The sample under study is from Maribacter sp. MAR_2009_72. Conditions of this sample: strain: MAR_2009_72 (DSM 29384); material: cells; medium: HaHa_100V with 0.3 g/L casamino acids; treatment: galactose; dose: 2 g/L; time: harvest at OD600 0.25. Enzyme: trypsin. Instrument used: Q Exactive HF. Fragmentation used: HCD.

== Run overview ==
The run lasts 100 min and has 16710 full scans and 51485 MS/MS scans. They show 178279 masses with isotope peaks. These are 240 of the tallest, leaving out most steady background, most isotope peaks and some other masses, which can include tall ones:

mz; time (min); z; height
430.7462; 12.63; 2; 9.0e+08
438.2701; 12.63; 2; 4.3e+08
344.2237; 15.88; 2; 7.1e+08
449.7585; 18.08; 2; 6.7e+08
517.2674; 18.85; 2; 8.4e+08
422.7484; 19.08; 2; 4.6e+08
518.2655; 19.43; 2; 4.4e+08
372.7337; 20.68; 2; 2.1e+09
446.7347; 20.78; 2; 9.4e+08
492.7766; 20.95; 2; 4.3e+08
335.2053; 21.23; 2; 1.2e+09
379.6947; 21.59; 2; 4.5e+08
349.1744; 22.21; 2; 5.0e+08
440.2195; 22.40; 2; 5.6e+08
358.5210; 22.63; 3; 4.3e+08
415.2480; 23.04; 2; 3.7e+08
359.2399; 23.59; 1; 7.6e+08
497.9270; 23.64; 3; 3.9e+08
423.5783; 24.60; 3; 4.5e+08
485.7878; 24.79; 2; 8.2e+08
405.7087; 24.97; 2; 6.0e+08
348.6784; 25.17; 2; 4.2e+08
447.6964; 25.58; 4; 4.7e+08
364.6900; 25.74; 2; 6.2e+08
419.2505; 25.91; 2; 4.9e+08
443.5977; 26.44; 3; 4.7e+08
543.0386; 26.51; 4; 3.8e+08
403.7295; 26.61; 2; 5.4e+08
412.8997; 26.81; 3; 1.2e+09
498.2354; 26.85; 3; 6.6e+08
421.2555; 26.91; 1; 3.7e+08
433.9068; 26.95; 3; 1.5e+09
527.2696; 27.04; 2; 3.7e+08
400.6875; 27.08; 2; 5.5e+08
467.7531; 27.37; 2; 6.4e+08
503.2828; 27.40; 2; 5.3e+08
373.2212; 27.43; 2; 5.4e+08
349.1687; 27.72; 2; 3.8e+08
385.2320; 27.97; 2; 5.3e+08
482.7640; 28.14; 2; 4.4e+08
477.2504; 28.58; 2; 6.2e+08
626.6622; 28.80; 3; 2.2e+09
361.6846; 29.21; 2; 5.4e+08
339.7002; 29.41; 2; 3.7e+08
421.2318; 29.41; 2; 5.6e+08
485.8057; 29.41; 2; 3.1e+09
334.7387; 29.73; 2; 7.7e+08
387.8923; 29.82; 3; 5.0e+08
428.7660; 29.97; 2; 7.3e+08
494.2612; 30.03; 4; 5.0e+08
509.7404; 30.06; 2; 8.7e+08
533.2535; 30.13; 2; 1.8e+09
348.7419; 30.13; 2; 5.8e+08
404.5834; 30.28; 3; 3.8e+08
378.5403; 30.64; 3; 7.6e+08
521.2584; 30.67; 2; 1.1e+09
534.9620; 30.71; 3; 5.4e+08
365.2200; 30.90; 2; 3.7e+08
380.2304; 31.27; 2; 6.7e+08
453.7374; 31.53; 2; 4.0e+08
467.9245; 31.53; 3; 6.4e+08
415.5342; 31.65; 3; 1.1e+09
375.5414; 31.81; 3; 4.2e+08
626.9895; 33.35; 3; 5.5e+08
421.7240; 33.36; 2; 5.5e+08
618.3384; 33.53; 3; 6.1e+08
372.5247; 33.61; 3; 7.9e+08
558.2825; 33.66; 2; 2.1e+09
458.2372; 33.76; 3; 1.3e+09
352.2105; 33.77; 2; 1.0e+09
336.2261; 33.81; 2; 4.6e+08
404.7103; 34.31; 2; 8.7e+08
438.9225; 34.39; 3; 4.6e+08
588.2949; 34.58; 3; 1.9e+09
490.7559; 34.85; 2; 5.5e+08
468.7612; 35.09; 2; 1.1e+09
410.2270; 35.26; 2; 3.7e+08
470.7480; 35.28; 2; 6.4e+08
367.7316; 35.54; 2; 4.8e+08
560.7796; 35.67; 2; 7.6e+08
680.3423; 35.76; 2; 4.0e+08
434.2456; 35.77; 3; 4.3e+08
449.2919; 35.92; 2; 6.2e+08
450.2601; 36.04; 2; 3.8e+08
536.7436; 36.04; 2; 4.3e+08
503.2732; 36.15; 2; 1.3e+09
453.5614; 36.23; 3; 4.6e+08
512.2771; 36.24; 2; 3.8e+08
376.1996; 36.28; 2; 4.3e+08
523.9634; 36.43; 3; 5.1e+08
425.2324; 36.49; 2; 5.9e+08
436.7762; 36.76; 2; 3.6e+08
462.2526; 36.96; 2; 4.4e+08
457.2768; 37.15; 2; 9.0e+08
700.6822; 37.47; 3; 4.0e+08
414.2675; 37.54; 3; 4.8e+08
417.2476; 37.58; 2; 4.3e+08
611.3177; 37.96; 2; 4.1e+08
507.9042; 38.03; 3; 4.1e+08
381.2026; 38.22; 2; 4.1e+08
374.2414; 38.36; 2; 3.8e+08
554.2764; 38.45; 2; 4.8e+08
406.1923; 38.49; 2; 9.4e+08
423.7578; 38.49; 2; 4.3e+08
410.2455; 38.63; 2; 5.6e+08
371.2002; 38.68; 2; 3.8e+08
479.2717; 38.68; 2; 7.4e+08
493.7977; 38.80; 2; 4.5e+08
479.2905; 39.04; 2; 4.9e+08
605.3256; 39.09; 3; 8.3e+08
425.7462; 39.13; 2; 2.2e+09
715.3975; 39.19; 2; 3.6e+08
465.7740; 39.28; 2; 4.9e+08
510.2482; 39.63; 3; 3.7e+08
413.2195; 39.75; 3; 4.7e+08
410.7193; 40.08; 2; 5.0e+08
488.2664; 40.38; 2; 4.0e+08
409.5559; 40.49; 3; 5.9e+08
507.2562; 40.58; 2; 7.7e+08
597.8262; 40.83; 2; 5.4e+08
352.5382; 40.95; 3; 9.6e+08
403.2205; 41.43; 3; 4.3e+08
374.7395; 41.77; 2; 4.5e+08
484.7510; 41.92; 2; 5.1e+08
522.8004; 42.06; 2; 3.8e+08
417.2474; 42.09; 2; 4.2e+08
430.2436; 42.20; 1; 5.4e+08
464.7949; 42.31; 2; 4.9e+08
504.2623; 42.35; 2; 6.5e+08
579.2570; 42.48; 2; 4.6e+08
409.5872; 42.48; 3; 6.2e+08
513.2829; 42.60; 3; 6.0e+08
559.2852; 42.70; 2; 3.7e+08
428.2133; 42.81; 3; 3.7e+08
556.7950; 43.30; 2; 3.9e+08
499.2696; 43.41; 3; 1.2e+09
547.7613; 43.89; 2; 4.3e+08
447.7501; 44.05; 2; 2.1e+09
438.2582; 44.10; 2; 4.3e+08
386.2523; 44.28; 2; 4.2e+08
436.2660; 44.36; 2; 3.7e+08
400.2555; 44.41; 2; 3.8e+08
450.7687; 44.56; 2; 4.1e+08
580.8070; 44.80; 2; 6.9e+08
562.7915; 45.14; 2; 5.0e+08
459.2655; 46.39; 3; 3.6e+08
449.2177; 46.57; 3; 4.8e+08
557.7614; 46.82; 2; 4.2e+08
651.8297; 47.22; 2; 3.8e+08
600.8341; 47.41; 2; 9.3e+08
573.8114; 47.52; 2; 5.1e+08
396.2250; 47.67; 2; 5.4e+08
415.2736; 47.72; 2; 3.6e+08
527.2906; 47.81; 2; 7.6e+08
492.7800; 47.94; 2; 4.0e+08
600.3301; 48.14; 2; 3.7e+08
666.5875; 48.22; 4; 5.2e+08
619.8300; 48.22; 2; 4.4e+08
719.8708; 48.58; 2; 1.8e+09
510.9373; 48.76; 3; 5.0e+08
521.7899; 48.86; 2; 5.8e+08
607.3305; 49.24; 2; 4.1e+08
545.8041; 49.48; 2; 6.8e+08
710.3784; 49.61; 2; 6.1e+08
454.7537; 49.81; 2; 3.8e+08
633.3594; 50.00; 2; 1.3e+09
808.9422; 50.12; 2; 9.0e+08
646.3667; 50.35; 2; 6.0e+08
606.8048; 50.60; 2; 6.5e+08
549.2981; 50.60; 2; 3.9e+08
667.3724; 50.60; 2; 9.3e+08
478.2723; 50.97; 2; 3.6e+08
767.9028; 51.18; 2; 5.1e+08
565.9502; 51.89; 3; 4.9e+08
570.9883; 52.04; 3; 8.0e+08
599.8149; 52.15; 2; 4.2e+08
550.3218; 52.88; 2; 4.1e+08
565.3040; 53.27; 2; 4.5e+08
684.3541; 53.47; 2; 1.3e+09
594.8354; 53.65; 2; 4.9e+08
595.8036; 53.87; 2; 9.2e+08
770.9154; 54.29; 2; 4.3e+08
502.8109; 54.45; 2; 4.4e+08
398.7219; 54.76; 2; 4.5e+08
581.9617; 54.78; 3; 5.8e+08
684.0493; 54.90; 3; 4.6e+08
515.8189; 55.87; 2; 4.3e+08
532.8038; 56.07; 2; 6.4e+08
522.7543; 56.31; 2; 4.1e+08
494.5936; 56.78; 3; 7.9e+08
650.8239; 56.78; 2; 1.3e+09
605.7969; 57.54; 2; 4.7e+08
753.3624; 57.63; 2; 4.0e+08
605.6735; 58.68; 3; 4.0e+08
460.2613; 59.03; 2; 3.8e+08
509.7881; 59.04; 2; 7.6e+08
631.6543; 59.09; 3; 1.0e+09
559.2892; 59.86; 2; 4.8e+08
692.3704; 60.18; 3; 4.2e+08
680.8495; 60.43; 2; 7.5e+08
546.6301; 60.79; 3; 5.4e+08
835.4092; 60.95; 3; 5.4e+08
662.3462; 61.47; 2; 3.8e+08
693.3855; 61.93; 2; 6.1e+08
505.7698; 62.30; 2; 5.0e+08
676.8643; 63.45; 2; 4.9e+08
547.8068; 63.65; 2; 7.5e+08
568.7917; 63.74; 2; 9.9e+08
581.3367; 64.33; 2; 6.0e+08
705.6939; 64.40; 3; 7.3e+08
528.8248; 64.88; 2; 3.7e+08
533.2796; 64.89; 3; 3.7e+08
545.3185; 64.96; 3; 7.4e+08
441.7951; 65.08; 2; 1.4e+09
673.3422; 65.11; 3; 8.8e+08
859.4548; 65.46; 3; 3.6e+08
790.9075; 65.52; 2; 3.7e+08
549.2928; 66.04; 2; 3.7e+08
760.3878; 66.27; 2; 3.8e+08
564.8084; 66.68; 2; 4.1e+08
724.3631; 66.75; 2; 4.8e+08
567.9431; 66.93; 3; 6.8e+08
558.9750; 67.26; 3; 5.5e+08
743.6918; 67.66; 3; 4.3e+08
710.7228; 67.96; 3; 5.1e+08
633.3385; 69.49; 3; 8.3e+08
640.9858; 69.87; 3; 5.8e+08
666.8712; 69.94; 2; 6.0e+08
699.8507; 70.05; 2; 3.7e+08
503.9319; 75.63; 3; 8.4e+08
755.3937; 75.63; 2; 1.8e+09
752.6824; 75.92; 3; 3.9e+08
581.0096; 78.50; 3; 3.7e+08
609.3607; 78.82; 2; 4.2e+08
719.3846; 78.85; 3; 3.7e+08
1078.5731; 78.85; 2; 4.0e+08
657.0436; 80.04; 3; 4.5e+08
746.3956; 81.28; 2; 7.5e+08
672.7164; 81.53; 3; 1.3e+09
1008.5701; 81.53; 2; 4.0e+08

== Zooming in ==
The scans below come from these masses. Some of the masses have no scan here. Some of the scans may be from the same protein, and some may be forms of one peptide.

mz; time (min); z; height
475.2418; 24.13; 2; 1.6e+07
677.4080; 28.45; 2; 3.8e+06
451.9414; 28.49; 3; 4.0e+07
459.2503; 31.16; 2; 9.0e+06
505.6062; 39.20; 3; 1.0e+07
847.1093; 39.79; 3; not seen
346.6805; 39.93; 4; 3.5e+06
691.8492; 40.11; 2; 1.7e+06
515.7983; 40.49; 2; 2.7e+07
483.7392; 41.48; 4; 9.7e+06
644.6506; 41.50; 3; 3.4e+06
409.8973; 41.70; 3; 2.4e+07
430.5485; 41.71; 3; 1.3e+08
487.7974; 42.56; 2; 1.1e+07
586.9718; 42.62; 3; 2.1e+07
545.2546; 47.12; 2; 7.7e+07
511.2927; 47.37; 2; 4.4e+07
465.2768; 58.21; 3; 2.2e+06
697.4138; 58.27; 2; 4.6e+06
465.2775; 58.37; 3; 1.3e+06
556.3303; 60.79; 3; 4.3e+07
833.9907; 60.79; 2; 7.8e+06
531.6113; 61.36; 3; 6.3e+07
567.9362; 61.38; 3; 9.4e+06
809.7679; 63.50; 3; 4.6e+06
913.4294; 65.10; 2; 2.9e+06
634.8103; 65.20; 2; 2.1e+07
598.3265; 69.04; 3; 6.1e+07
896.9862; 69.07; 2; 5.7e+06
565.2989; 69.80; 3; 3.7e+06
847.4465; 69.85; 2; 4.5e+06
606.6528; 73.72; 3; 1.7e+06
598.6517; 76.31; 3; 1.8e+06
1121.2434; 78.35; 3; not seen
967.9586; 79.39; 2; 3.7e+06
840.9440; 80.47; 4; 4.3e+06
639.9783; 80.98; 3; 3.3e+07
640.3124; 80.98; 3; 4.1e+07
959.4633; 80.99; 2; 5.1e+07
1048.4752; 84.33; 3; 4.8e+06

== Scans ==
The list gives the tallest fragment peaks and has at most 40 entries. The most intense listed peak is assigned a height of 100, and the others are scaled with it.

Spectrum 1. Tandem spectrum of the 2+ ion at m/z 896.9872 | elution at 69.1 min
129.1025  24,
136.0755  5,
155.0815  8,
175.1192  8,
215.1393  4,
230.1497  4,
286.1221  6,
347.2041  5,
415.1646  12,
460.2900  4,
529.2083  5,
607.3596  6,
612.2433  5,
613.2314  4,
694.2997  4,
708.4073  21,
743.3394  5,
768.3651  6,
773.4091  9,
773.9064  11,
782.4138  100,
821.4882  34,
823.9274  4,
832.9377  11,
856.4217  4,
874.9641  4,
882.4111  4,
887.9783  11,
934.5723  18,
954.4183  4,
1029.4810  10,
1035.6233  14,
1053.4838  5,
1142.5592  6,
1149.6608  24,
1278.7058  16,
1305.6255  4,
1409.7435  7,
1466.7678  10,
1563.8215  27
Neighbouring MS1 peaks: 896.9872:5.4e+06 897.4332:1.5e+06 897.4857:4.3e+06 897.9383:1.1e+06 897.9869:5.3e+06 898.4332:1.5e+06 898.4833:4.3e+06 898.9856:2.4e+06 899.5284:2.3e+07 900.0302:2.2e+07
Possible identities:
1) KTPGMENTIITFLTAR: very high
Fragment matches:
ion	m/z
y14++	782.4138
y7	821.4882
y14	1563.8215
y10	1149.6608
y6	708.4073
y8	934.5723
y11	1278.7058
y9	1035.6233
int. PGME	415.1646
y15++	832.9377
parent-H2O++	887.9783
y14-NH3++	773.9064
y13	1466.7678
y14-H2O++	773.4091
int. PG	155.0815
y1	175.1192
y12	1409.7435
y5	607.3596
int. PGM	286.1221
y3	347.2041
int. PGMEN	529.2083
int. TI	215.1393
y4	460.2900
b2	230.1497
y15-H2O++	823.9274

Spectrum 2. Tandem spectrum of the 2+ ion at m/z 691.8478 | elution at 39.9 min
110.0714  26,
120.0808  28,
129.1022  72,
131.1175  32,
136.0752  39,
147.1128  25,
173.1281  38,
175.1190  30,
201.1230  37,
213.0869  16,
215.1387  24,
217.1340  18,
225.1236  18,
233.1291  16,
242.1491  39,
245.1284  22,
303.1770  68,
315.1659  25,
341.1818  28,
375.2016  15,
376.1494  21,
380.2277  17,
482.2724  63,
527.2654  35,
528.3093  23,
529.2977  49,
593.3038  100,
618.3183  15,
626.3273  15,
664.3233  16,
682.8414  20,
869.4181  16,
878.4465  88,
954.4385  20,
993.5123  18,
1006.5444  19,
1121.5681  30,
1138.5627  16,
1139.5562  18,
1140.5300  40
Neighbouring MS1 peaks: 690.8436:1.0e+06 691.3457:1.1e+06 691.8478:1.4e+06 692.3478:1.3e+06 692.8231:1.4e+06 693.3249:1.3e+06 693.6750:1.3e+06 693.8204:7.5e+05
Possible identities:
1) FPFIDVHSHQR: moderate
Source protein: Amidohydrolase (CJ263_19370, A0A223VAM8, Maribacter cobaltidurans), if the peptide is right
Fragment matches:
ion	m/z
y2	303.1770
y4	527.2654
y1	175.1190
imm F	120.0808
imm H	110.0714
b2	245.1284
parent-H2O++	682.8414
y9 isotope	1139.5562
a2	217.1340
y5	664.3233
y9	1138.5627
y10++	618.3183

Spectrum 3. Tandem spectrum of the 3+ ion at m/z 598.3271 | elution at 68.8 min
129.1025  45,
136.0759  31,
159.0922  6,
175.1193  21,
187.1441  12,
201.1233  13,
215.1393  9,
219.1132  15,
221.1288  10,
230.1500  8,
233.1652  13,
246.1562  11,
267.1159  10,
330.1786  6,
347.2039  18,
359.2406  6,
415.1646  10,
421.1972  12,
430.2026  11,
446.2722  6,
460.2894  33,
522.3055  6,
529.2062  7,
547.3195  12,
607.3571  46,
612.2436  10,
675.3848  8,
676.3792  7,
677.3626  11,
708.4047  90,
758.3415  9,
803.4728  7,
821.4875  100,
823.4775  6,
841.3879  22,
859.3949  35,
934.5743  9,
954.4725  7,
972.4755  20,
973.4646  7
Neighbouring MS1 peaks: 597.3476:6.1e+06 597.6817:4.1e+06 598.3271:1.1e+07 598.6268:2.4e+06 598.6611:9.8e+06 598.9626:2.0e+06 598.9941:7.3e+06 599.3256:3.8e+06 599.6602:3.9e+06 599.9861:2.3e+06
Same neutral mass as scan 1, in a different charge state and at about the same time. The peaks in common include that scan's b2, y1, y3, y4, y5, y6, y7 and y8.
Possible identities:
1) KTPGMENTIITFLTAR: very high
Fragment matches:
ion	m/z
y7	821.4875
y6	708.4047
y5	607.3571
b8	859.3949
y4	460.2894
b8-H2O	841.3879
y1	175.1193
b9	972.4755
y3	347.2039
b8-H2O++	421.1972
int. TI-CO	187.1441
b8++	430.2026
y2	246.1562
int. PGME	415.1646
int. TI	215.1393
y8	934.5743
b2	230.1500
y7-H2O	803.4728
b9-H2O	954.4725
int. PGMEN	529.2062
y3-NH3	330.1786

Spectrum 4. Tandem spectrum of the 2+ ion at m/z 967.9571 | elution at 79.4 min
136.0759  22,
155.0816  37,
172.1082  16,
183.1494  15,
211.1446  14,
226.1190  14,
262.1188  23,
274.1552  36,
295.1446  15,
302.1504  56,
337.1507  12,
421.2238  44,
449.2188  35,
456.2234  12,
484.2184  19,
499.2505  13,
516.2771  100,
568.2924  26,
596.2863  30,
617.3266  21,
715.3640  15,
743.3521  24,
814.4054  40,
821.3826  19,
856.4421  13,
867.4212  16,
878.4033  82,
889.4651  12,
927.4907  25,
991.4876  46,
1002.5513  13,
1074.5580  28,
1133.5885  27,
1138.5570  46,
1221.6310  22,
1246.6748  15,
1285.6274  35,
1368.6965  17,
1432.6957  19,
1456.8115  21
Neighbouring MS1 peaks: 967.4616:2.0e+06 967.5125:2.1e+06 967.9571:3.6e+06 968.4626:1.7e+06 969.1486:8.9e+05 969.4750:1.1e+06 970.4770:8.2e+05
Possible identities:
1) EAPGFFFFLGGM(ox)TPGNTK with an M+1 precursor: very high
Fragment matches:
ion	m/z
y5	516.2771
y9	878.4033
int. PGF	302.1504
y10	991.4876
y11	1138.5570
y9-CH4SO	814.4054
y12	1285.6274
int. PGFF	449.2188
int. PGFFF	596.2863
y11-CH4SO	1074.5580
y10-CH4SO	927.4907
int. PGFFFF	743.3521
y12-CH4SO	1221.6310
y6	617.3266
b5-H2O	484.2184
y8	821.3826
y13	1432.6957
y13-CH4SO	1368.6965
y16++	867.4212
int. APG	226.1190
y5-NH3	499.2505
b4-H2O	337.1507

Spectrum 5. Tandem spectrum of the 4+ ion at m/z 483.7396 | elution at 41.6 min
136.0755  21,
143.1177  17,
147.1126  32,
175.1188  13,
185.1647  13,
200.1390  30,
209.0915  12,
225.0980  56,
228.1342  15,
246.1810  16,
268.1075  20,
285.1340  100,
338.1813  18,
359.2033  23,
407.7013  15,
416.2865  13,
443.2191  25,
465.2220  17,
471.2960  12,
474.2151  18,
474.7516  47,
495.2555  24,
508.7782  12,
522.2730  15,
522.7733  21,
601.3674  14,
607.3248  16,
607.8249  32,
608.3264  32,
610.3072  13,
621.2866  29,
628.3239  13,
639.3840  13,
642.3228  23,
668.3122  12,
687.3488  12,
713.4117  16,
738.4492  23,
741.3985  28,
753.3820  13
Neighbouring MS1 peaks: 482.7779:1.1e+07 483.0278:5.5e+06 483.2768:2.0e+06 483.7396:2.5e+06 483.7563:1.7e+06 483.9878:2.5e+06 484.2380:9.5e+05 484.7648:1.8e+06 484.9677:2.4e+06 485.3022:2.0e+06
Possible identities:
1) GKDGEFTNVVAGFNHPSR: high
Fragment matches:
ion	m/z
y8++	443.2191
y3	359.2033
y7++	407.7013
y5	610.3072
y1	175.1188

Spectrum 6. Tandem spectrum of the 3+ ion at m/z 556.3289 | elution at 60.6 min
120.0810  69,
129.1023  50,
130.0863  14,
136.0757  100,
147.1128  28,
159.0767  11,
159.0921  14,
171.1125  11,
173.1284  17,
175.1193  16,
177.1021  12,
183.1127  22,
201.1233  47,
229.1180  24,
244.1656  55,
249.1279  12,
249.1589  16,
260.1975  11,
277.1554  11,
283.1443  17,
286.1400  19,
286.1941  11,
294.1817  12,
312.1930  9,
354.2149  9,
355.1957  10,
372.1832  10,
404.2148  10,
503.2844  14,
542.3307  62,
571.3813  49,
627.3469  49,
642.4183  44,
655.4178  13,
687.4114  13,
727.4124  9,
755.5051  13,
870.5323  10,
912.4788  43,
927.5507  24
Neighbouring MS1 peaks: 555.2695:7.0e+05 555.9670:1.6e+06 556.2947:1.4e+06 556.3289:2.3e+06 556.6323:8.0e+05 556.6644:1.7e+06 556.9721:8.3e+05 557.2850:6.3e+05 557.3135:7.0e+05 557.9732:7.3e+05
Possible identities:
1) KINDGVLGDIAPTILK: very high
Fragment matches:
ion	m/z
y1-H2O	129.1023
b6	627.3469
y5	571.3813
y6	642.4183
b9	912.4788
y1	147.1128
y9	927.5507
int. LGD	286.1400
y1-NH3	130.0863
y7	755.5051
int. PTI-H2O	294.1817
y2	260.1975
y5++	286.1941
y8	870.5323
int. PTI	312.1930

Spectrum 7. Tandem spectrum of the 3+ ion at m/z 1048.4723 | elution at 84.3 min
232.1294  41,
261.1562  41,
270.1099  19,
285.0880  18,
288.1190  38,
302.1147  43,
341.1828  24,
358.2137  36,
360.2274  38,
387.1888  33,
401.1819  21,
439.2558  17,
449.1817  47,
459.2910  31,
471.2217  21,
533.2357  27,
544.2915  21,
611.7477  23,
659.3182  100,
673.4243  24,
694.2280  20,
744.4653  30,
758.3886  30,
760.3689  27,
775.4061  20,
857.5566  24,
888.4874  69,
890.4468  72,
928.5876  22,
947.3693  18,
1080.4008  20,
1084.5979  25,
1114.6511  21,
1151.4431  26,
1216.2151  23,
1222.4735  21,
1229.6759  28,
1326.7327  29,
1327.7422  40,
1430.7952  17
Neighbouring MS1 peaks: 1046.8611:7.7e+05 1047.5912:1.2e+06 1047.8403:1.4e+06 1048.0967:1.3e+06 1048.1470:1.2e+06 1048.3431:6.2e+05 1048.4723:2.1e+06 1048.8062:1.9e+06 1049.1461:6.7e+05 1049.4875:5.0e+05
Possible identities:
1) ESAVN(deam)GENYDAASSAIGGDQLTTPLFWDVN with an M+1 precursor: moderate
2) ESAVNGEN(deam)YDAASSAIGGDQLTTPLFWDVN with an M+1 precursor: very low
Fragment matches for the leading candidate:
ion	m/z
int. PLFWD	659.3182
y7	890.4468
int. FWD	449.1817
y2	232.1294
b3	288.1190
int. PLF	358.2137
b4	387.1888
int. PLFWDV	758.3886
y4	533.2357
b11	1151.4431
b12	1222.4735
int. PLFW	544.2915
int. WDV	401.1819
b10	1080.4008
b3-H2O	270.1099
b9-H2O	947.3693

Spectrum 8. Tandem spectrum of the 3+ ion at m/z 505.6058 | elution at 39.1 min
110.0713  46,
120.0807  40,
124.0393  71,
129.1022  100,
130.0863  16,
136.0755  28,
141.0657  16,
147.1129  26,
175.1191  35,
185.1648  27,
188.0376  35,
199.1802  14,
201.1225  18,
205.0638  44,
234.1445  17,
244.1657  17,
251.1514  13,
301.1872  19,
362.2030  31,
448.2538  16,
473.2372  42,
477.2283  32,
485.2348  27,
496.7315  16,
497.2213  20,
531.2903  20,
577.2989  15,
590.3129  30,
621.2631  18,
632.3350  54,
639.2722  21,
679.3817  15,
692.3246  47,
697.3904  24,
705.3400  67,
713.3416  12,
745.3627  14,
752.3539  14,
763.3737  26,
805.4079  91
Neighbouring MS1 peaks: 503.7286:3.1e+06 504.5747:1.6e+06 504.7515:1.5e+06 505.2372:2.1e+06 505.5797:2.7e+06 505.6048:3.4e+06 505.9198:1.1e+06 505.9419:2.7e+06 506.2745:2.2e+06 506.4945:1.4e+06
Possible identities:
1) VLKPDGSIDLDGASK: very high
Fragment matches:
ion	m/z
y1-H2O	129.1022
y7	705.3400
b13-H2O++	632.3350
y5	477.2283
y4	362.2030
y6	590.3129
a2	185.1648
y1	147.1129
b7	697.3904
y2	234.1445
y1-NH3	130.0863
b7-H2O	679.3817
Probable co-eluting peptide: GM(ox)LDEFGPK/2 at m/z 505.24, with b2 205.0638, y2 244.1657, y3 301.1872, y4 448.2538, y5 577.2989, y6 692.3246, y7 805.4079

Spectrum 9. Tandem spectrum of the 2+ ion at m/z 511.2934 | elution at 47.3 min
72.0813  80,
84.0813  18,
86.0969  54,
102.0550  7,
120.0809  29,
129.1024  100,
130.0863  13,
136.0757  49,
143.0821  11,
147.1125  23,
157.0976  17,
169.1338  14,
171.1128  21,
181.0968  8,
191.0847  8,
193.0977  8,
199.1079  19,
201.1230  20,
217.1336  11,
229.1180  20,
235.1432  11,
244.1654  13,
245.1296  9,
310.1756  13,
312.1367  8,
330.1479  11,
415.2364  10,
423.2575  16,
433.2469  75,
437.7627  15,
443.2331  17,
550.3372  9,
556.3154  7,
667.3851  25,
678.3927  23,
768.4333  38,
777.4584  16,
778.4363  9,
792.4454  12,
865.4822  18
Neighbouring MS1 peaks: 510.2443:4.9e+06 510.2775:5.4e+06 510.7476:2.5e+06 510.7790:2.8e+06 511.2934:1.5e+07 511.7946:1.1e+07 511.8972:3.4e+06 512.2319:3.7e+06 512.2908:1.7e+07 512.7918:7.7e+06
Possible identities:
1) GVPTMILYK: very high
Fragment matches:
ion	m/z
a2	129.1024
imm V	72.0813
y7++	433.2469
imm L/I	86.0969
imm Y	136.0757
y6	768.4333
y5	667.3851
y1	147.1125
int. PT-CO	171.1128
int. PT	199.1079
y7	865.4822
imm K-NH3	84.0813
int. PTMI	443.2331
b2	157.0976
y3	423.2575
y2	310.1756
y1-NH3	130.0863
int. PTM	330.1479
int. MI	245.1296
int. PT-H2O	181.0968
int. PTM-H2O	312.1367
int. PTMIL	556.3154

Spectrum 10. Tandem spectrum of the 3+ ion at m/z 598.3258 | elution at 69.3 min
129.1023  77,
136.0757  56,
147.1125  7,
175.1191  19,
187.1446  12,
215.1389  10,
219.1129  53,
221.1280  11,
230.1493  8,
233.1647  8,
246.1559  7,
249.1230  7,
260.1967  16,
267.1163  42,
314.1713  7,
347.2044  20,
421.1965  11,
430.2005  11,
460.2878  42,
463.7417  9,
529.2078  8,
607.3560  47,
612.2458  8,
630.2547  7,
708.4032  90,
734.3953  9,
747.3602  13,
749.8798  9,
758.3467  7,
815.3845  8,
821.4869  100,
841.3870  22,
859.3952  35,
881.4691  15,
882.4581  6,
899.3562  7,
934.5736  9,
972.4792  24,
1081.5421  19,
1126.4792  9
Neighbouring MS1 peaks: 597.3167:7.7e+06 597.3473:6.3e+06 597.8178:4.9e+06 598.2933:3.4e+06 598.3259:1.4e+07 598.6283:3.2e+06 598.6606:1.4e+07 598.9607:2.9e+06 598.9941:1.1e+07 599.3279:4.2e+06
Same precursor as scan 3. The peaks in common include scan 3's y1, y2, y3, y4, y5, y6, y7 and y8.
Possible identities:
1) KTPGMENTIITFLTAR: very high
Fragment matches:
ion	m/z
y7	821.4869
y6	708.4032
y5	607.3560
y4	460.2878
b8	859.3952
b9	972.4792
b8-H2O	841.3870
y3	347.2044
y1	175.1191
int. TI-CO	187.1446
b8++	430.2005
int. TF-CO	221.1280
b8-H2O++	421.1965
int. TI	215.1389
y8	934.5736
b2	230.1493
int. PGMEN	529.2078
y2	246.1559
b7	758.3467
int. PGMENT	630.2547
int. TF	249.1230

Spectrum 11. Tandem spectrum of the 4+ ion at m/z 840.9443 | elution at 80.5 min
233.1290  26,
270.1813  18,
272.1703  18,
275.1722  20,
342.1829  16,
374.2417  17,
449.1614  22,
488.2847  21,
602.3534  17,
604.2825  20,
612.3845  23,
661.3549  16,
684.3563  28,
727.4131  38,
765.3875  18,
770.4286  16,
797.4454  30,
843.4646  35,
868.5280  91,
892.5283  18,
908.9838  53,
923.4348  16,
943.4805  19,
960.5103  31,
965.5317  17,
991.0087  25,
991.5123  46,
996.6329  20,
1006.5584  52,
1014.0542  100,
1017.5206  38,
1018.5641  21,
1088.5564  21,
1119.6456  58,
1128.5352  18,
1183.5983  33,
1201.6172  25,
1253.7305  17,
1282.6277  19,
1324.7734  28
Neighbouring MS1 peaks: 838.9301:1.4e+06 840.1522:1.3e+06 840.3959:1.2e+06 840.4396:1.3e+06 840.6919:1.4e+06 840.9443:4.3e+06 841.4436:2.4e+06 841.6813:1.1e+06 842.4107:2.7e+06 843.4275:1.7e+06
Possible identities:
1) VGLLDADIYGPSMPIM(ox)FDVANEKPLAVNVAGK: low
2) VGLLDADIYGPSM(ox)PIMFDVANEKPLAVNVAGK: very low
The site of the modification is ambiguous.
Fragment matches for the leading candidate:
ion	m/z
y9	868.5280
b10	1017.5206
b12-H2O	1183.5983
b9	960.5103
b8	797.4454
b7	684.3563
b12	1201.6172
y5	488.2847
y3	275.1722
y10	996.6329
b3	270.1813
y4	374.2417
int. MPI	342.1829

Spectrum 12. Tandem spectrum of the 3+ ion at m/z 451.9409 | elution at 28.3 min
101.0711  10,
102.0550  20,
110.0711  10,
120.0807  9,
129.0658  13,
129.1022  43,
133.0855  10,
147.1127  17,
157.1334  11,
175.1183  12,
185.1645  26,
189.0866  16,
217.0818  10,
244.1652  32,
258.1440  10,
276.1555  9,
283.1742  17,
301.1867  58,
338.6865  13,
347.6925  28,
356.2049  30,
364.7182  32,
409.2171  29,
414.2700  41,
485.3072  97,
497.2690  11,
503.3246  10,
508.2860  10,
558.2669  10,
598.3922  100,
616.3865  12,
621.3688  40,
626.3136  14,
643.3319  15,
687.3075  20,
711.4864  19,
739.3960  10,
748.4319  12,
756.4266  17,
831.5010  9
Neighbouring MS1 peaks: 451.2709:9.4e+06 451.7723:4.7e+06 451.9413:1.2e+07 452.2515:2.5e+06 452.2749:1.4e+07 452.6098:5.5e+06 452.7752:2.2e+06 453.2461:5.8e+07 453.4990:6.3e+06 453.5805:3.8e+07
Possible identities:
1) KKEEQILALGPK: very high
Fragment matches:
ion	m/z
y6	598.3922
y5	485.3072
y3	301.1867
b2++	129.1022
y4	414.2700
y2	244.1652
imm E	102.0550
b6	756.4266
y3-H2O	283.1742
y1	147.1127
b5-NH3	626.3136
b4-H2O	497.2690
imm Q	101.0711
b4++	258.1440
b6-NH3	739.3960

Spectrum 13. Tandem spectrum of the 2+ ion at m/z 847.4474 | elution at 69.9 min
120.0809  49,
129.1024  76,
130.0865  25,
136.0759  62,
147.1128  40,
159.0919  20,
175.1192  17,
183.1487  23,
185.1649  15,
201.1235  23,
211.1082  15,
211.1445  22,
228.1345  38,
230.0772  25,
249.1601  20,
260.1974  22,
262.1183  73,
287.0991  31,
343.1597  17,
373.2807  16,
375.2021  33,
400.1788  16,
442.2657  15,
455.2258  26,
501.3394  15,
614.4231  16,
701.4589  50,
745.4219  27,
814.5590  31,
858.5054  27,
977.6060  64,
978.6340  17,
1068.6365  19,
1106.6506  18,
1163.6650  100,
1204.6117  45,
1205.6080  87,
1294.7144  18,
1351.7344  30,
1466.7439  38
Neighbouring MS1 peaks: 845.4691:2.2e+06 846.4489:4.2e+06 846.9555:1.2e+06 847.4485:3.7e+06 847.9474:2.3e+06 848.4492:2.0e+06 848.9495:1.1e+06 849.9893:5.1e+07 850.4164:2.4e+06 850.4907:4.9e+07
Possible identities:
1) INDGMGEYLSLQIIK: very high
Source protein: UDP-N-acetyl-D-galactosamine dehydrogenase (SAMN05192545_1940, A0ABY0UIA9, Maribacter dokdonensis)
Fragment matches:
ion	m/z
y10	1163.6650
y1-H2O	129.1024
y8	977.6060
imm Y	136.0759
y6	701.4589
y1	147.1128
b2	228.1345
y13	1466.7439
int. NDG	287.0991
y12	1351.7344
int. ND	230.0772
y1-NH3	130.0865
int. LS	201.1235
y2	260.1974
y11	1294.7144
y9	1106.6506
b3	343.1597
y5	614.4231
y3	373.2807
b4	400.1788
b2-NH3	211.1082
y4	501.3394
int. LSLQ	442.2657

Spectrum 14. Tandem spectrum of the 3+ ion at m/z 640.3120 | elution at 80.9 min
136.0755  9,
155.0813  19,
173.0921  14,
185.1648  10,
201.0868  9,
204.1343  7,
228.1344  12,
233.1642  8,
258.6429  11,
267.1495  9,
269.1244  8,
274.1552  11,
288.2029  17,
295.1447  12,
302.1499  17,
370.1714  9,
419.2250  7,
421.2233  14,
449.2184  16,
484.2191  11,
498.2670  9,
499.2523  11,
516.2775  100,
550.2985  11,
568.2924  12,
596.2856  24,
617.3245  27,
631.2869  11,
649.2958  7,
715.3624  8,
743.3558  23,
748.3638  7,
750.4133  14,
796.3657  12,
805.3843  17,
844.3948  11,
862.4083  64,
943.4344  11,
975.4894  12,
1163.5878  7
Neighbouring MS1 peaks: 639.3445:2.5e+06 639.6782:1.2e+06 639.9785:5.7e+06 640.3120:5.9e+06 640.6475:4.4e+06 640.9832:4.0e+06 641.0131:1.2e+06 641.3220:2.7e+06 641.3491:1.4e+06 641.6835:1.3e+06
Possible identities:
1) EAPGFFFFLGGMTPGNTK with an M+1 precursor: very high
Fragment matches:
ion	m/z
y5	516.2775
y9	862.4083
y6	617.3245
int. PGFFF	596.2856
int. PGFFFF	743.3558
int. PG	155.0813
y8	805.3843
int. PGF	302.1499
int. PGFF	449.2184
a2	173.0921
y10	975.4894
int. LGG	228.1344
int. FF	295.1447
b7	796.3657
y5++	258.6429
b6-H2O	631.2869
b5-H2O	484.2191
y9-H2O	844.3948
b8	943.4344
y5-NH3	499.2523
int. TPGN	370.1714
y5-H2O	498.2670
b2	201.0868
int. FF-CO	267.1495
int. PGN	269.1244
b6	649.2958
y4	419.2250
y7	748.3638

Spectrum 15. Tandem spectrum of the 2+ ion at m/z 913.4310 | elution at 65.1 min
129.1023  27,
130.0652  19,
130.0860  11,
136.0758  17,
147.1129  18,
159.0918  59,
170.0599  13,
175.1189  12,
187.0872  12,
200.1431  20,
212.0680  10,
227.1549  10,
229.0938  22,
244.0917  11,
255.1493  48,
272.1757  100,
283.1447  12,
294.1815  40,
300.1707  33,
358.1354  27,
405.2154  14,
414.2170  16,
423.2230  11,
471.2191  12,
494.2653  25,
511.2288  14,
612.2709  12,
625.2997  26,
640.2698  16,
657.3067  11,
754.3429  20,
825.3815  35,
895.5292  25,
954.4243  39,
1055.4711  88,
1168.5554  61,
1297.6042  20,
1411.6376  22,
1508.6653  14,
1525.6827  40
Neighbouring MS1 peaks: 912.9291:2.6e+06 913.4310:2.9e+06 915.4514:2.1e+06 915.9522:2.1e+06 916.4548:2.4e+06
Possible identities: unassigned

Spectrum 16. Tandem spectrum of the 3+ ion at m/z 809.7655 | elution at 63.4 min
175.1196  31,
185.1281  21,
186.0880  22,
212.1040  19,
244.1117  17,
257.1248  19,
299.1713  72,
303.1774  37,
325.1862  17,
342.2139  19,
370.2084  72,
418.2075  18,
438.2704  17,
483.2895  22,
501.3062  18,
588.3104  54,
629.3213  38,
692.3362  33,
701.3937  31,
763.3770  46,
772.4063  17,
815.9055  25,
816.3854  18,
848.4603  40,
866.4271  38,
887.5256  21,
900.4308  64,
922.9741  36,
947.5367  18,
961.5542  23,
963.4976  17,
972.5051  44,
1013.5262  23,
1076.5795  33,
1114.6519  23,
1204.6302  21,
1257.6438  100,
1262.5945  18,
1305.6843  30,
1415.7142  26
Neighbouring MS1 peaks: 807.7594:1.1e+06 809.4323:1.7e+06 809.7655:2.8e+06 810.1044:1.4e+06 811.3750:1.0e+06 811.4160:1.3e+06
Possible identities:
1) LANAIVLTSQGTPFLHAGSEMLR with an M+1 precursor: moderate
2) LANAIVLTSQGTPFLHAGAEM(ox)LR with an M+1 precursor: very low
Different peptides fit this precursor.
Fragment matches for the leading candidate:
ion	m/z
y11	1257.6438
b4	370.2084
b3	299.1713
y8	900.4308
y7	763.3770
y18++	972.5051
y16++	866.4271
y11++	629.3213
y17++	922.9741
y6	692.3362
y1	175.1196
y13	1415.7142
y15++	815.9055
y9	1013.5262
b5	483.2895
int. AN	186.0880
b2	185.1281
int. ANA	257.1248
a4	342.2139
y18-H2O++	963.4976

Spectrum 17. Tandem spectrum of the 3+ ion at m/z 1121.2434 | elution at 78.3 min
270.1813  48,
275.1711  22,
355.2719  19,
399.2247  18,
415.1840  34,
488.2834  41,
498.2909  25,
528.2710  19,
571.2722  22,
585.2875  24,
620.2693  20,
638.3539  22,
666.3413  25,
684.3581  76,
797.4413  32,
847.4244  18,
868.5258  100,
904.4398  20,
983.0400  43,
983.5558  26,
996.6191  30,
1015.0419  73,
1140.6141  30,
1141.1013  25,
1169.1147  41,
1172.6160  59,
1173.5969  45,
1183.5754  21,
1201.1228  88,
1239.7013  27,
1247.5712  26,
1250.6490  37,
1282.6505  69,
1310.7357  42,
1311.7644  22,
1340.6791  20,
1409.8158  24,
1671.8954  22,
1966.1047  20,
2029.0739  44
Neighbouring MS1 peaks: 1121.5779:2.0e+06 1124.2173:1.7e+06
Possible identities:
1) VGLLDADIYGPSMPIM(ox)FDVANEKPLAVNVAGK with an M+1 precursor: high
Fragment matches:
ion	m/z
y9	868.5258
y23++	1201.1228
b7	684.3581
y19++	1015.0419
y24++	1282.6505
y22++	1172.6160
b3	270.1813
y19	2029.0739
y19-CH4SO++	983.0400
y13	1310.7357
y5	488.2834
y23-CH4SO++	1169.1147
y24-CH4SO++	1250.6490
int. LDAD	415.1840
b8	797.4413
y10	996.6191
y22-CH4SO++	1140.6141
y12	1239.7013
b5	498.2909
b7-H2O	666.3413
y14	1409.8158
y16	1671.8954
y3	275.1711
int. GLLD	399.2247

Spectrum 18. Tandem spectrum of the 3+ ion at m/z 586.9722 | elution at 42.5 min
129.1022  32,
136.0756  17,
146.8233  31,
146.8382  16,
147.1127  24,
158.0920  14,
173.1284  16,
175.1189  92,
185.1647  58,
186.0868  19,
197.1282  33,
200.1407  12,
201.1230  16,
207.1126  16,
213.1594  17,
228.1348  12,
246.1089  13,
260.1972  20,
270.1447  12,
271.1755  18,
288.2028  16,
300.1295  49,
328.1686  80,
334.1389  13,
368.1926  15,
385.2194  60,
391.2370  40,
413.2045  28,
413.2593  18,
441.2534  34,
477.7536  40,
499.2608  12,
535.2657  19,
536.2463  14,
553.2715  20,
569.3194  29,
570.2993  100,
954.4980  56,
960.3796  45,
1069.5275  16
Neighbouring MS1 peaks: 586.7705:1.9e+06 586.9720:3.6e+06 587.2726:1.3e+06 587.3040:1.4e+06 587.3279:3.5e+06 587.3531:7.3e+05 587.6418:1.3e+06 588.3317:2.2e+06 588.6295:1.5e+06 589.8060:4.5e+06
Possible identities:
1) ISSAIFADPSTAHINSK: high
Fragment matches:
ion	m/z
y9	954.4980
y9++	477.7536
y1-H2O	129.1022
y1	147.1127
y10++	535.2657
a2	173.1284
b2	201.1230
y10	1069.5275
b3-H2O	270.1447

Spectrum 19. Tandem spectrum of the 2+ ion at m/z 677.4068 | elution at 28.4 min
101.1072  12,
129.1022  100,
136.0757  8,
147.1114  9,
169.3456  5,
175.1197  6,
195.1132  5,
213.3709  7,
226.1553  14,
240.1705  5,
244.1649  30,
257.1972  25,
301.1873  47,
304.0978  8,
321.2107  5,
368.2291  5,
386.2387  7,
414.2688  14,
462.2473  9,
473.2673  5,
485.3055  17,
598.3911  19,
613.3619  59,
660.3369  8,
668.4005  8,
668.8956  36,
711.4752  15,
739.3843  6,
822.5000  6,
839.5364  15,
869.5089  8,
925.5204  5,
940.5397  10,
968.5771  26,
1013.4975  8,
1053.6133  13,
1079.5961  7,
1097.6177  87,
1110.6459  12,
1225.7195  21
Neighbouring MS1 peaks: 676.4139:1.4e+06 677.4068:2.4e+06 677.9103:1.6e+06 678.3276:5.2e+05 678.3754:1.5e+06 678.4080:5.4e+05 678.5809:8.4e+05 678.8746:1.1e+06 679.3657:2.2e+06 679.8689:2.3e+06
The same neutral mass as scan 12, at another charge and at about the same time. The peaks in common include scan 12's y1, y2, y3, y4, y5 and y6.
Possible identities:
1) KKEEQILALGPK: very high
Fragment matches:
ion	m/z
y1-H2O	129.1022
y10	1097.6177
y11++	613.3619
y3	301.1873
parent-NH3++	668.8956
y2	244.1649
y9	968.5771
b2	257.1972
y11	1225.7195
y6	598.3911
y5	485.3055
y8	839.5364
y7	711.4752
y4	414.2688
y2-H2O	226.1553
b9	1053.6133
b10	1110.6459
a1	101.1072
b8	940.5397
y1	147.1114
b7	869.5089
parent-H2O++	668.4005
y10-H2O	1079.5961
b3	386.2387
y8-NH3	822.5000
b6-NH3	739.3843
b3-H2O	368.2291
b2-NH3	240.1705

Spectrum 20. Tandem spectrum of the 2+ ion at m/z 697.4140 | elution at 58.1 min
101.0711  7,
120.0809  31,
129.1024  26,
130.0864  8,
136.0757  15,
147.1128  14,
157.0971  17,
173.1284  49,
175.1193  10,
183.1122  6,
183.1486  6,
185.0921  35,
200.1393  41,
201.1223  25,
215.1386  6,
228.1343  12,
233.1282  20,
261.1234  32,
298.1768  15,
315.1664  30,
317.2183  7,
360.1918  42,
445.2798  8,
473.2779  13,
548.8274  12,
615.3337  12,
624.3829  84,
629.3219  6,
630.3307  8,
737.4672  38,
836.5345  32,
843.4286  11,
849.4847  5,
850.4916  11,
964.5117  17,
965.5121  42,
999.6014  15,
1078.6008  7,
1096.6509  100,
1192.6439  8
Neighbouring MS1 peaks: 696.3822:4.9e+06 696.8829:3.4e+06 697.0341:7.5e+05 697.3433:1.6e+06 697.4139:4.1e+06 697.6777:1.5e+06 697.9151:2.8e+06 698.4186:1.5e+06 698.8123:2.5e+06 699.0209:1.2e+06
Possible identities:
1) SPIPYVLPPGVVR: very high
Fragment matches:
ion	m/z
y10	1096.6509
y6	624.3829
int. PYV	360.1918
y7	737.4672
b2	185.0921
int. PY	261.1234
y8	836.5345
int. PY-CO	233.1282
a2	157.0971
b3	298.1768
y9	999.6014
imm Y	136.0757
int. IPYV	473.2779
y10++	548.8274
y1	175.1193
b8-H2O	849.4847

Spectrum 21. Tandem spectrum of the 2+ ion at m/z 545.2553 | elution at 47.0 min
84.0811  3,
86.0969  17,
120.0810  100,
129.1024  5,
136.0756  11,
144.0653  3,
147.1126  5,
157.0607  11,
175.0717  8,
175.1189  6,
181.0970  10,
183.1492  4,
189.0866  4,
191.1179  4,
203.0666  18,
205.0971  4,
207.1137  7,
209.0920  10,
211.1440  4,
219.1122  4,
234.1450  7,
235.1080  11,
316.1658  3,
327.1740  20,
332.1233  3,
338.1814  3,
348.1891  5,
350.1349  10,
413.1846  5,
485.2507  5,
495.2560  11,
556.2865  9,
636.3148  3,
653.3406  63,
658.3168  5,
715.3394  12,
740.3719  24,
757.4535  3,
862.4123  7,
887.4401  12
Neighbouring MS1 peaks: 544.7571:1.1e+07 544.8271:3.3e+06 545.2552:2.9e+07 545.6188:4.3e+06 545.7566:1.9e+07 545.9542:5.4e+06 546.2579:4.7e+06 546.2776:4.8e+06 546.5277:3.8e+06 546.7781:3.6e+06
Possible identities:
1) SDFSPAFYR: very high
Source protein: WD40-like Beta Propeller Repeat (SAMN05192545_2259, A0ABY0ULN1, Maribacter dokdonensis)
Fragment matches:
ion	m/z
imm F	120.0810
y5	653.3406
y6	740.3719
y5++	327.1740
b2	203.0666
y7	887.4401
int. FS	235.1080
imm Y	136.0756
b3	350.1349
y4	556.2865
a2	175.0717
int. FS-CO	207.1137
y1	175.1189
y3	485.2507
int. AF-CO	191.1179
int. AF	219.1122
y5-NH3	636.3148
y2	338.1814
int. PAF	316.1658
b3-H2O	332.1233

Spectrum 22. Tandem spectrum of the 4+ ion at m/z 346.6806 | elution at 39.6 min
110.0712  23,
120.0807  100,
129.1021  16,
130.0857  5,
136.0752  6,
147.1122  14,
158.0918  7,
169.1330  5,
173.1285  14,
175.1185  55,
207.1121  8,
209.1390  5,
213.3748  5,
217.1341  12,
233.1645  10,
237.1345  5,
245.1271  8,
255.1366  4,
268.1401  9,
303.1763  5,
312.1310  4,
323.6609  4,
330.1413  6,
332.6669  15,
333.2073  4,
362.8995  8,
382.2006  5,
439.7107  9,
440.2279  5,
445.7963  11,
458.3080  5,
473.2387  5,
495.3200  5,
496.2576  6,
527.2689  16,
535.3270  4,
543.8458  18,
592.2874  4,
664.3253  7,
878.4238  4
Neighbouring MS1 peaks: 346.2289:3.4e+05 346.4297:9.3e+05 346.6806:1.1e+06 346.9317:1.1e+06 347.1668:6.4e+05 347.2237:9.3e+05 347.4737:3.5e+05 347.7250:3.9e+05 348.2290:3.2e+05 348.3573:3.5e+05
Possible identities:
1) FPFIDVHSHQR with an M+1 precursor: very high
Source protein: Amidohydrolase (CJ263_19370, A0A223VAM8, Maribacter cobaltidurans)
Fragment matches:
ion	m/z
imm F	120.0807
y1	175.1185
imm H	110.0712
y4	527.2689
y5++	332.6669
a2	217.1341
y7++	439.7107
b2	245.1271
y5	664.3253
y1-NH3	158.0918
y8++	496.2576
y6++	382.2006
int. VH	237.1345
y3	440.2279
y2	303.1763
int. PFID	473.2387
int. VH-CO	209.1390
y7	878.4238
y6+++	255.1366
y5-H2O++	323.6609

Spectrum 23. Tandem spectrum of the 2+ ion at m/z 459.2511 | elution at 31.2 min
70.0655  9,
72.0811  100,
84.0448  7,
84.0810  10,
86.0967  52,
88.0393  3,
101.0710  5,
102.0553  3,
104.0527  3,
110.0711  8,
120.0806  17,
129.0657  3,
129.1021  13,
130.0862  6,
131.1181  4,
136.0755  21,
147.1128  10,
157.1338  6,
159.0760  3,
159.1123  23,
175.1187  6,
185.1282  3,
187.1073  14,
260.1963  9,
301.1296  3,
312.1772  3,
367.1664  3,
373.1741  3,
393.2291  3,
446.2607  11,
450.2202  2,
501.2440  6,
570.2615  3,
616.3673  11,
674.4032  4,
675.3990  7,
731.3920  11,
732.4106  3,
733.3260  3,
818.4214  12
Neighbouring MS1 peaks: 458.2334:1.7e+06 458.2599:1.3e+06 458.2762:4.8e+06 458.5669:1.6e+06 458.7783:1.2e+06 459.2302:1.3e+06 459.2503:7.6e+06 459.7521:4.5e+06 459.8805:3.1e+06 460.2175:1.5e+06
Possible identities:
1) VSDGIGELK: very high
Fragment matches:
ion	m/z
imm V	72.0811
imm L/I	86.0967
a2	159.1123
b2	187.1073
y1-H2O	129.1021
y8	818.4214
y6	616.3673
y4	446.2607
y7	731.3920
y1	147.1128
imm K-NH3	84.0810
y2	260.1963
imm E-H2O	84.0448
y1-NH3	130.0862
imm D	88.0393
imm E	102.0553
int. SDGI	373.1741

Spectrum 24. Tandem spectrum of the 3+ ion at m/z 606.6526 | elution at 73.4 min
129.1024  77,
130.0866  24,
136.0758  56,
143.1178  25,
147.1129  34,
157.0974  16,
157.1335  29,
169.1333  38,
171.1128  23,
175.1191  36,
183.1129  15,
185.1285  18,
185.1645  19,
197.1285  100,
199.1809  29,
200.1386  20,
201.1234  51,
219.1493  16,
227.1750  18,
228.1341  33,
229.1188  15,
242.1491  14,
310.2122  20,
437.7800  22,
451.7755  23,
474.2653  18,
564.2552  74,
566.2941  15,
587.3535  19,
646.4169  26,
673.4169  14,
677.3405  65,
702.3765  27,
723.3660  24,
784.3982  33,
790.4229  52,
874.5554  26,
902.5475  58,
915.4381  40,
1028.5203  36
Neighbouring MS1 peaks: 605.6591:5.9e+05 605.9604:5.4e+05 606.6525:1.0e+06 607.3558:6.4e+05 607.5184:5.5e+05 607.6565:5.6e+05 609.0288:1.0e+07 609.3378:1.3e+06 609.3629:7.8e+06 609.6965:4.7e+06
Possible identities:
1) KGLSPWDMIILSNMGR: high
Fragment matches:
ion	m/z
y5	564.2552
y6	677.3405
y7	790.4229
b8	915.4381
y1	175.1191
b9	1028.5203
b7	784.3982
b5++	242.1491

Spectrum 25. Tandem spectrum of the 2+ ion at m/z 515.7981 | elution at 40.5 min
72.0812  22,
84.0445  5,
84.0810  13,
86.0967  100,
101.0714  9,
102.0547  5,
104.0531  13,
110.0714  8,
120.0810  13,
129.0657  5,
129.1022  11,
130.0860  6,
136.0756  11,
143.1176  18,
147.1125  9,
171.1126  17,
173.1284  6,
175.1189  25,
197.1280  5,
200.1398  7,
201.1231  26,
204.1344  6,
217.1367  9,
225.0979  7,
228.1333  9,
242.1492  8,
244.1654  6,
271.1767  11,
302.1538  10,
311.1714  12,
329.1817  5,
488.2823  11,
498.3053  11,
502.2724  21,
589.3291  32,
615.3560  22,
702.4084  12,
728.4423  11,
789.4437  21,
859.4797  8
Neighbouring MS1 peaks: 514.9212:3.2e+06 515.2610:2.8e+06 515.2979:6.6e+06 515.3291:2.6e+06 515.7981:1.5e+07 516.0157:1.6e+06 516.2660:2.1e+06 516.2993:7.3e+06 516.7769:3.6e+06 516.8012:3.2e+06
Possible identities:
1) GALSITGNLGK: very high
Fragment matches:
ion	m/z
imm L/I	86.0967
y6	589.3291
int. LS	201.1231
y8	789.4437
int. LG-CO	143.1176
int. LG	171.1126
imm K-NH3	84.0810
y7	702.4084
b4-H2O	311.1714
y5	488.2823
y1-H2O	129.1022
int. NL	228.1333
a2	101.0714
y1	147.1125
b3	242.1492
int. NL-CO	200.1398
y1-NH3	130.0860
int. LS-CO	173.1284
y2	204.1344
b4	329.1817
b2	129.0657

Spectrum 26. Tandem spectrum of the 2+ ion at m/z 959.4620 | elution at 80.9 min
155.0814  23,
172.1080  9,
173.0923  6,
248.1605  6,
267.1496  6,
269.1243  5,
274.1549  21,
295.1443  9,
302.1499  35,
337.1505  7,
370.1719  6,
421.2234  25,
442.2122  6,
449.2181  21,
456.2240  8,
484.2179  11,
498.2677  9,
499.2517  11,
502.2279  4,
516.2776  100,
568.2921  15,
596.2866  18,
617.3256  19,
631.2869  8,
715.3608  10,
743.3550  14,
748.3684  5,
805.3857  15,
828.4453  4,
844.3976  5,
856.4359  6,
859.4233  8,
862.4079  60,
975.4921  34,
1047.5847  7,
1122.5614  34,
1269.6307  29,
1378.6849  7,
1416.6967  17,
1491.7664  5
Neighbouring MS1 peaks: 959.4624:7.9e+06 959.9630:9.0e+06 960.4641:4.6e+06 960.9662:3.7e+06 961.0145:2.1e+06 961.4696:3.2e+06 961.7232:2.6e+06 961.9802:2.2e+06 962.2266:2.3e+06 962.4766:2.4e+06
Possible identities:
1) EAPGFFFFLGGMTPGNTK: very high
Fragment matches:
ion	m/z
y5	516.2776
y9	862.4079
int. PGF	302.1499
y11	1122.5614
y10	975.4921
y12	1269.6307
int. PG	155.0814
int. PGFF	449.2181
y6	617.3256
int. PGFFF	596.2866
y13	1416.6967
y8	805.3857
int. PGFFFF	743.3550
y5-NH3	499.2517
b5-H2O	484.2179
int. FF	295.1443
y5-H2O	498.2677
y16++	859.4233
b6-H2O	631.2869
b4-H2O	337.1505
int. TPGN	370.1719
int. FFF	442.2122
int. FF-CO	267.1496
a2	173.0923
y2	248.1605
int. PGN	269.1243
y7	748.3684
y9-H2O	844.3976
b5	502.2279

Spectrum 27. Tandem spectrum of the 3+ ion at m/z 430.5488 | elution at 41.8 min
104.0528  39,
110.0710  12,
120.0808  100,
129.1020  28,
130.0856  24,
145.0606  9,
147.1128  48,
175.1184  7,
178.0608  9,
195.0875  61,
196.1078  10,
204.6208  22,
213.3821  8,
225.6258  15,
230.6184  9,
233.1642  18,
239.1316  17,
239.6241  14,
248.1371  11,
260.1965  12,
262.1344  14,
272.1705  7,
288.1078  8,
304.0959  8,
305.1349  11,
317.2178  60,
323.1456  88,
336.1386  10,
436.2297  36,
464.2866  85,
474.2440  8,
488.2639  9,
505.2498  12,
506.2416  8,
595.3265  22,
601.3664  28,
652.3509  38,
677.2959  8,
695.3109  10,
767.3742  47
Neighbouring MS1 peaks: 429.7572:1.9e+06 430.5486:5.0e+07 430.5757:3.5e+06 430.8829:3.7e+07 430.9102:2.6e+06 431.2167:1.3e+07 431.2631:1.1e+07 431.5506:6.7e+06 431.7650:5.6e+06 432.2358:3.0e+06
Possible identities: unassigned

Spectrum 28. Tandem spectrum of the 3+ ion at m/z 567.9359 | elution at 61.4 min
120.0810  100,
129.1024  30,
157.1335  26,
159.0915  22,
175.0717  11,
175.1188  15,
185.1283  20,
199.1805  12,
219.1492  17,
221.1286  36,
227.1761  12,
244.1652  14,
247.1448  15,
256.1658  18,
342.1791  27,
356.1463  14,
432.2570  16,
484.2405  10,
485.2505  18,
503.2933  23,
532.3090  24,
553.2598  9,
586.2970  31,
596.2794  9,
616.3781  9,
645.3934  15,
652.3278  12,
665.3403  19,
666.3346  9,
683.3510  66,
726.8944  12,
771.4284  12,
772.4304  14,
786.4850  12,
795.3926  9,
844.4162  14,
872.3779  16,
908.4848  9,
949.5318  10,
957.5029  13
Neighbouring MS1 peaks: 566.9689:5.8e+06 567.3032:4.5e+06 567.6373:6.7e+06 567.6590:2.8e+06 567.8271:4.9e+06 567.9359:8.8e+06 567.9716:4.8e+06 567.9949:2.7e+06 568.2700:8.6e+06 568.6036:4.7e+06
Possible identities:
1) DSWKPEEFPTYFR: high
Source protein: Amidohydrolase (CJ263_19370, A0A223VAM8, Maribacter cobaltidurans)
Fragment matches:
ion	m/z
imm F	120.0810
y5	683.3510
y4	586.2970
y5++	342.1791
imm W	159.0915
y5-H2O	665.3403
y3	485.2505
b7	872.3779
y1	175.1188
int. PEE	356.1463
a2	175.0717
int. KPEE	484.2405
b5-H2O	596.2794
Probable co-eluting peptide: GFDKPEIGIVLGTGLGK/3 at m/z 567.66, with y6 532.3090, y7 645.3934, b8 844.4162, b9 957.5029

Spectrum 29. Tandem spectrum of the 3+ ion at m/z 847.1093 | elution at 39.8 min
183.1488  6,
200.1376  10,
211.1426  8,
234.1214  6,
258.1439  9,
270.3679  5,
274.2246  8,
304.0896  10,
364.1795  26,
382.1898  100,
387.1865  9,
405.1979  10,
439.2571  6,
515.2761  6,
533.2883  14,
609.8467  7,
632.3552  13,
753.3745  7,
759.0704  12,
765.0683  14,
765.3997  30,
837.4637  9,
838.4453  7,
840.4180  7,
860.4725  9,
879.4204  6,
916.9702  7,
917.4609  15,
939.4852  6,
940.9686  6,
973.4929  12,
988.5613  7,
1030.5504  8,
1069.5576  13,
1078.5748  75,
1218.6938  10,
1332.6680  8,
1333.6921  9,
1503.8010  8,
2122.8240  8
Possible identities:
1) MLHPIIDQSGIDTQKEVVKEEK with an M+2 precursor: low
2) MLHPIIDQSGIDTQ(deam)KEVVKEEK with an M+1 precursor: very low
The extra dalton could be deamidation or an isotope peak.
Fragment matches for the leading candidate:
ion	m/z
b3	382.1898
y19++	1078.5748
y20+++ isotope	765.3997
b3-H2O	364.1795
y4	533.2883
y20+++	765.0683
y5	632.3552
y19-H2O++	1069.5576
y17++	973.4929
y3	405.1979
y7	860.4725
y2-H2O	258.1439
y3-H2O	387.1865
int. PI	211.1426
y8	988.5613
y16++	916.9702
int. PIID	439.2571
int. PI-CO	183.1488
y4-H2O	515.2761

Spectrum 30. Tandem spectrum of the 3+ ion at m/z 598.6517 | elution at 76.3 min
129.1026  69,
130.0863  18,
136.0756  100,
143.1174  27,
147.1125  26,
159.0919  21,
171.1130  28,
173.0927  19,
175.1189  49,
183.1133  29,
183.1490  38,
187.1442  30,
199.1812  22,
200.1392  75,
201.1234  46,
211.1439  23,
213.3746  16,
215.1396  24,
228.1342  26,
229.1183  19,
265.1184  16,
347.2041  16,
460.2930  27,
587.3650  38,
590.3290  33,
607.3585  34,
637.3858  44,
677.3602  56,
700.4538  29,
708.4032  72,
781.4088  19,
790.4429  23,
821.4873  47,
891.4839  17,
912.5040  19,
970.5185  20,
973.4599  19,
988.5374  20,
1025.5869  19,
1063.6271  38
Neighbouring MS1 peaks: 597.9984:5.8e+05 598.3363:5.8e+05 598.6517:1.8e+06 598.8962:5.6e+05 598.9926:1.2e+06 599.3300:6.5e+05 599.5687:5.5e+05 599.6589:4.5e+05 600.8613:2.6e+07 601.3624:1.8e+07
Relative to scan 1, this peptide measures about 0.97 Da heavier. The peaks in common include that scan's y1, y3, y4, y5, y6 and y7.
Possible identities:
1) KTPGMEN(deam)TIITFLTAR: moderate
Fragment matches:
ion	m/z
y6	708.4032
y1	175.1189
y7	821.4873
y5	607.3585
y5-NH3	590.3290
y4	460.2930
b9	973.4599
y3	347.2041

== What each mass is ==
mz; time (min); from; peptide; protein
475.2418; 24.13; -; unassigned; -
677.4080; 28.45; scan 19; KKEEQILALGPK; -
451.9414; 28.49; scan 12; KKEEQILALGPK; -
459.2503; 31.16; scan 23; VSDGIGELK; -
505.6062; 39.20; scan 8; VLKPDGSIDLDGASK; -
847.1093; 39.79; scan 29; MLHPIIDQSGIDTQKEVVKEEK with an M+2 precursor (uncertain); -
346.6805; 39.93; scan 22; FPFIDVHSHQR with an M+1 precursor; Amidohydrolase (A0A223VAM8)
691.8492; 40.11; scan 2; FPFIDVHSHQR (uncertain); Amidohydrolase (A0A223VAM8), if the peptide is right
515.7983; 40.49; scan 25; GALSITGNLGK; -
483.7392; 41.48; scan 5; GKDGEFTNVVAGFNHPSR; -
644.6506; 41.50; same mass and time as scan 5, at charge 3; GKDGEFTNVVAGFNHPSR; -
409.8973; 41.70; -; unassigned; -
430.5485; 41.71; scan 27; unassigned; -
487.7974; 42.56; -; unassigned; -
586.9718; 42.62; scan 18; ISSAIFADPSTAHINSK; -
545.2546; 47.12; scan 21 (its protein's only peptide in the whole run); SDFSPAFYR; WD40-like Beta Propeller Repeat (A0ABY0ULN1) (rests on one peptide)
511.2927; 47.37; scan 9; GVPTMILYK; -
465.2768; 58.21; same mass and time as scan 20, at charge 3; SPIPYVLPPGVVR; -
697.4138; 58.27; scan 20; SPIPYVLPPGVVR; -
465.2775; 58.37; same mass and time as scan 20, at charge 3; SPIPYVLPPGVVR; -
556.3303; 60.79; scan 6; KINDGVLGDIAPTILK; -
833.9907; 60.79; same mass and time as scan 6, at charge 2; KINDGVLGDIAPTILK; -
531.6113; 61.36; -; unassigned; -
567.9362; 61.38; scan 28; DSWKPEEFPTYFR; Amidohydrolase (A0A223VAM8)
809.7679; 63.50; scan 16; LANAIVLTSQGTPFLHAGSEMLR with an M+1 precursor (uncertain); -
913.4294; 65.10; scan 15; unassigned; -
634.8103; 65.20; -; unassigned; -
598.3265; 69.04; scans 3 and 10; KTPGMENTIITFLTAR; -
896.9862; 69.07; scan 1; KTPGMENTIITFLTAR; -
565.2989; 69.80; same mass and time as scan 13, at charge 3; INDGMGEYLSLQIIK; UDP-N-acetyl-D-galactosamine dehydrogenase (A0ABY0UIA9)
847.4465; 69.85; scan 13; INDGMGEYLSLQIIK; UDP-N-acetyl-D-galactosamine dehydrogenase (A0ABY0UIA9)
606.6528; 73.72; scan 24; KGLSPWDMIILSNMGR; -
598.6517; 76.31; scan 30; KTPGMEN(deam)TIITFLTAR (uncertain); -
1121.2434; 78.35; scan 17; VGLLDADIYGPSMPIM(ox)FDVANEKPLAVNVAGK with an M+1 precursor; -
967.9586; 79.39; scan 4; EAPGFFFFLGGM(ox)TPGNTK with an M+1 precursor; -
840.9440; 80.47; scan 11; VGLLDADIYGPSMPIM(ox)FDVANEKPLAVNVAGK (site uncertain); -
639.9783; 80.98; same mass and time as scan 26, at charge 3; EAPGFFFFLGGMTPGNTK; -
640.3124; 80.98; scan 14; EAPGFFFFLGGMTPGNTK with an M+1 precursor; -
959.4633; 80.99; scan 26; EAPGFFFFLGGMTPGNTK; -
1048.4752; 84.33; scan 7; ESAVN(deam)GENYDAASSAIGGDQLTTPLFWDVN with an M+1 precursor (uncertain); -

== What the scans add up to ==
- Scans 22 and 28: 2 peptides of Amidohydrolase (CJ263_19370, A0A223VAM8, Maribacter cobaltidurans). These scans cover residues 49-59 and 299-311 of its 363 residues. Scan 2 may belong here too.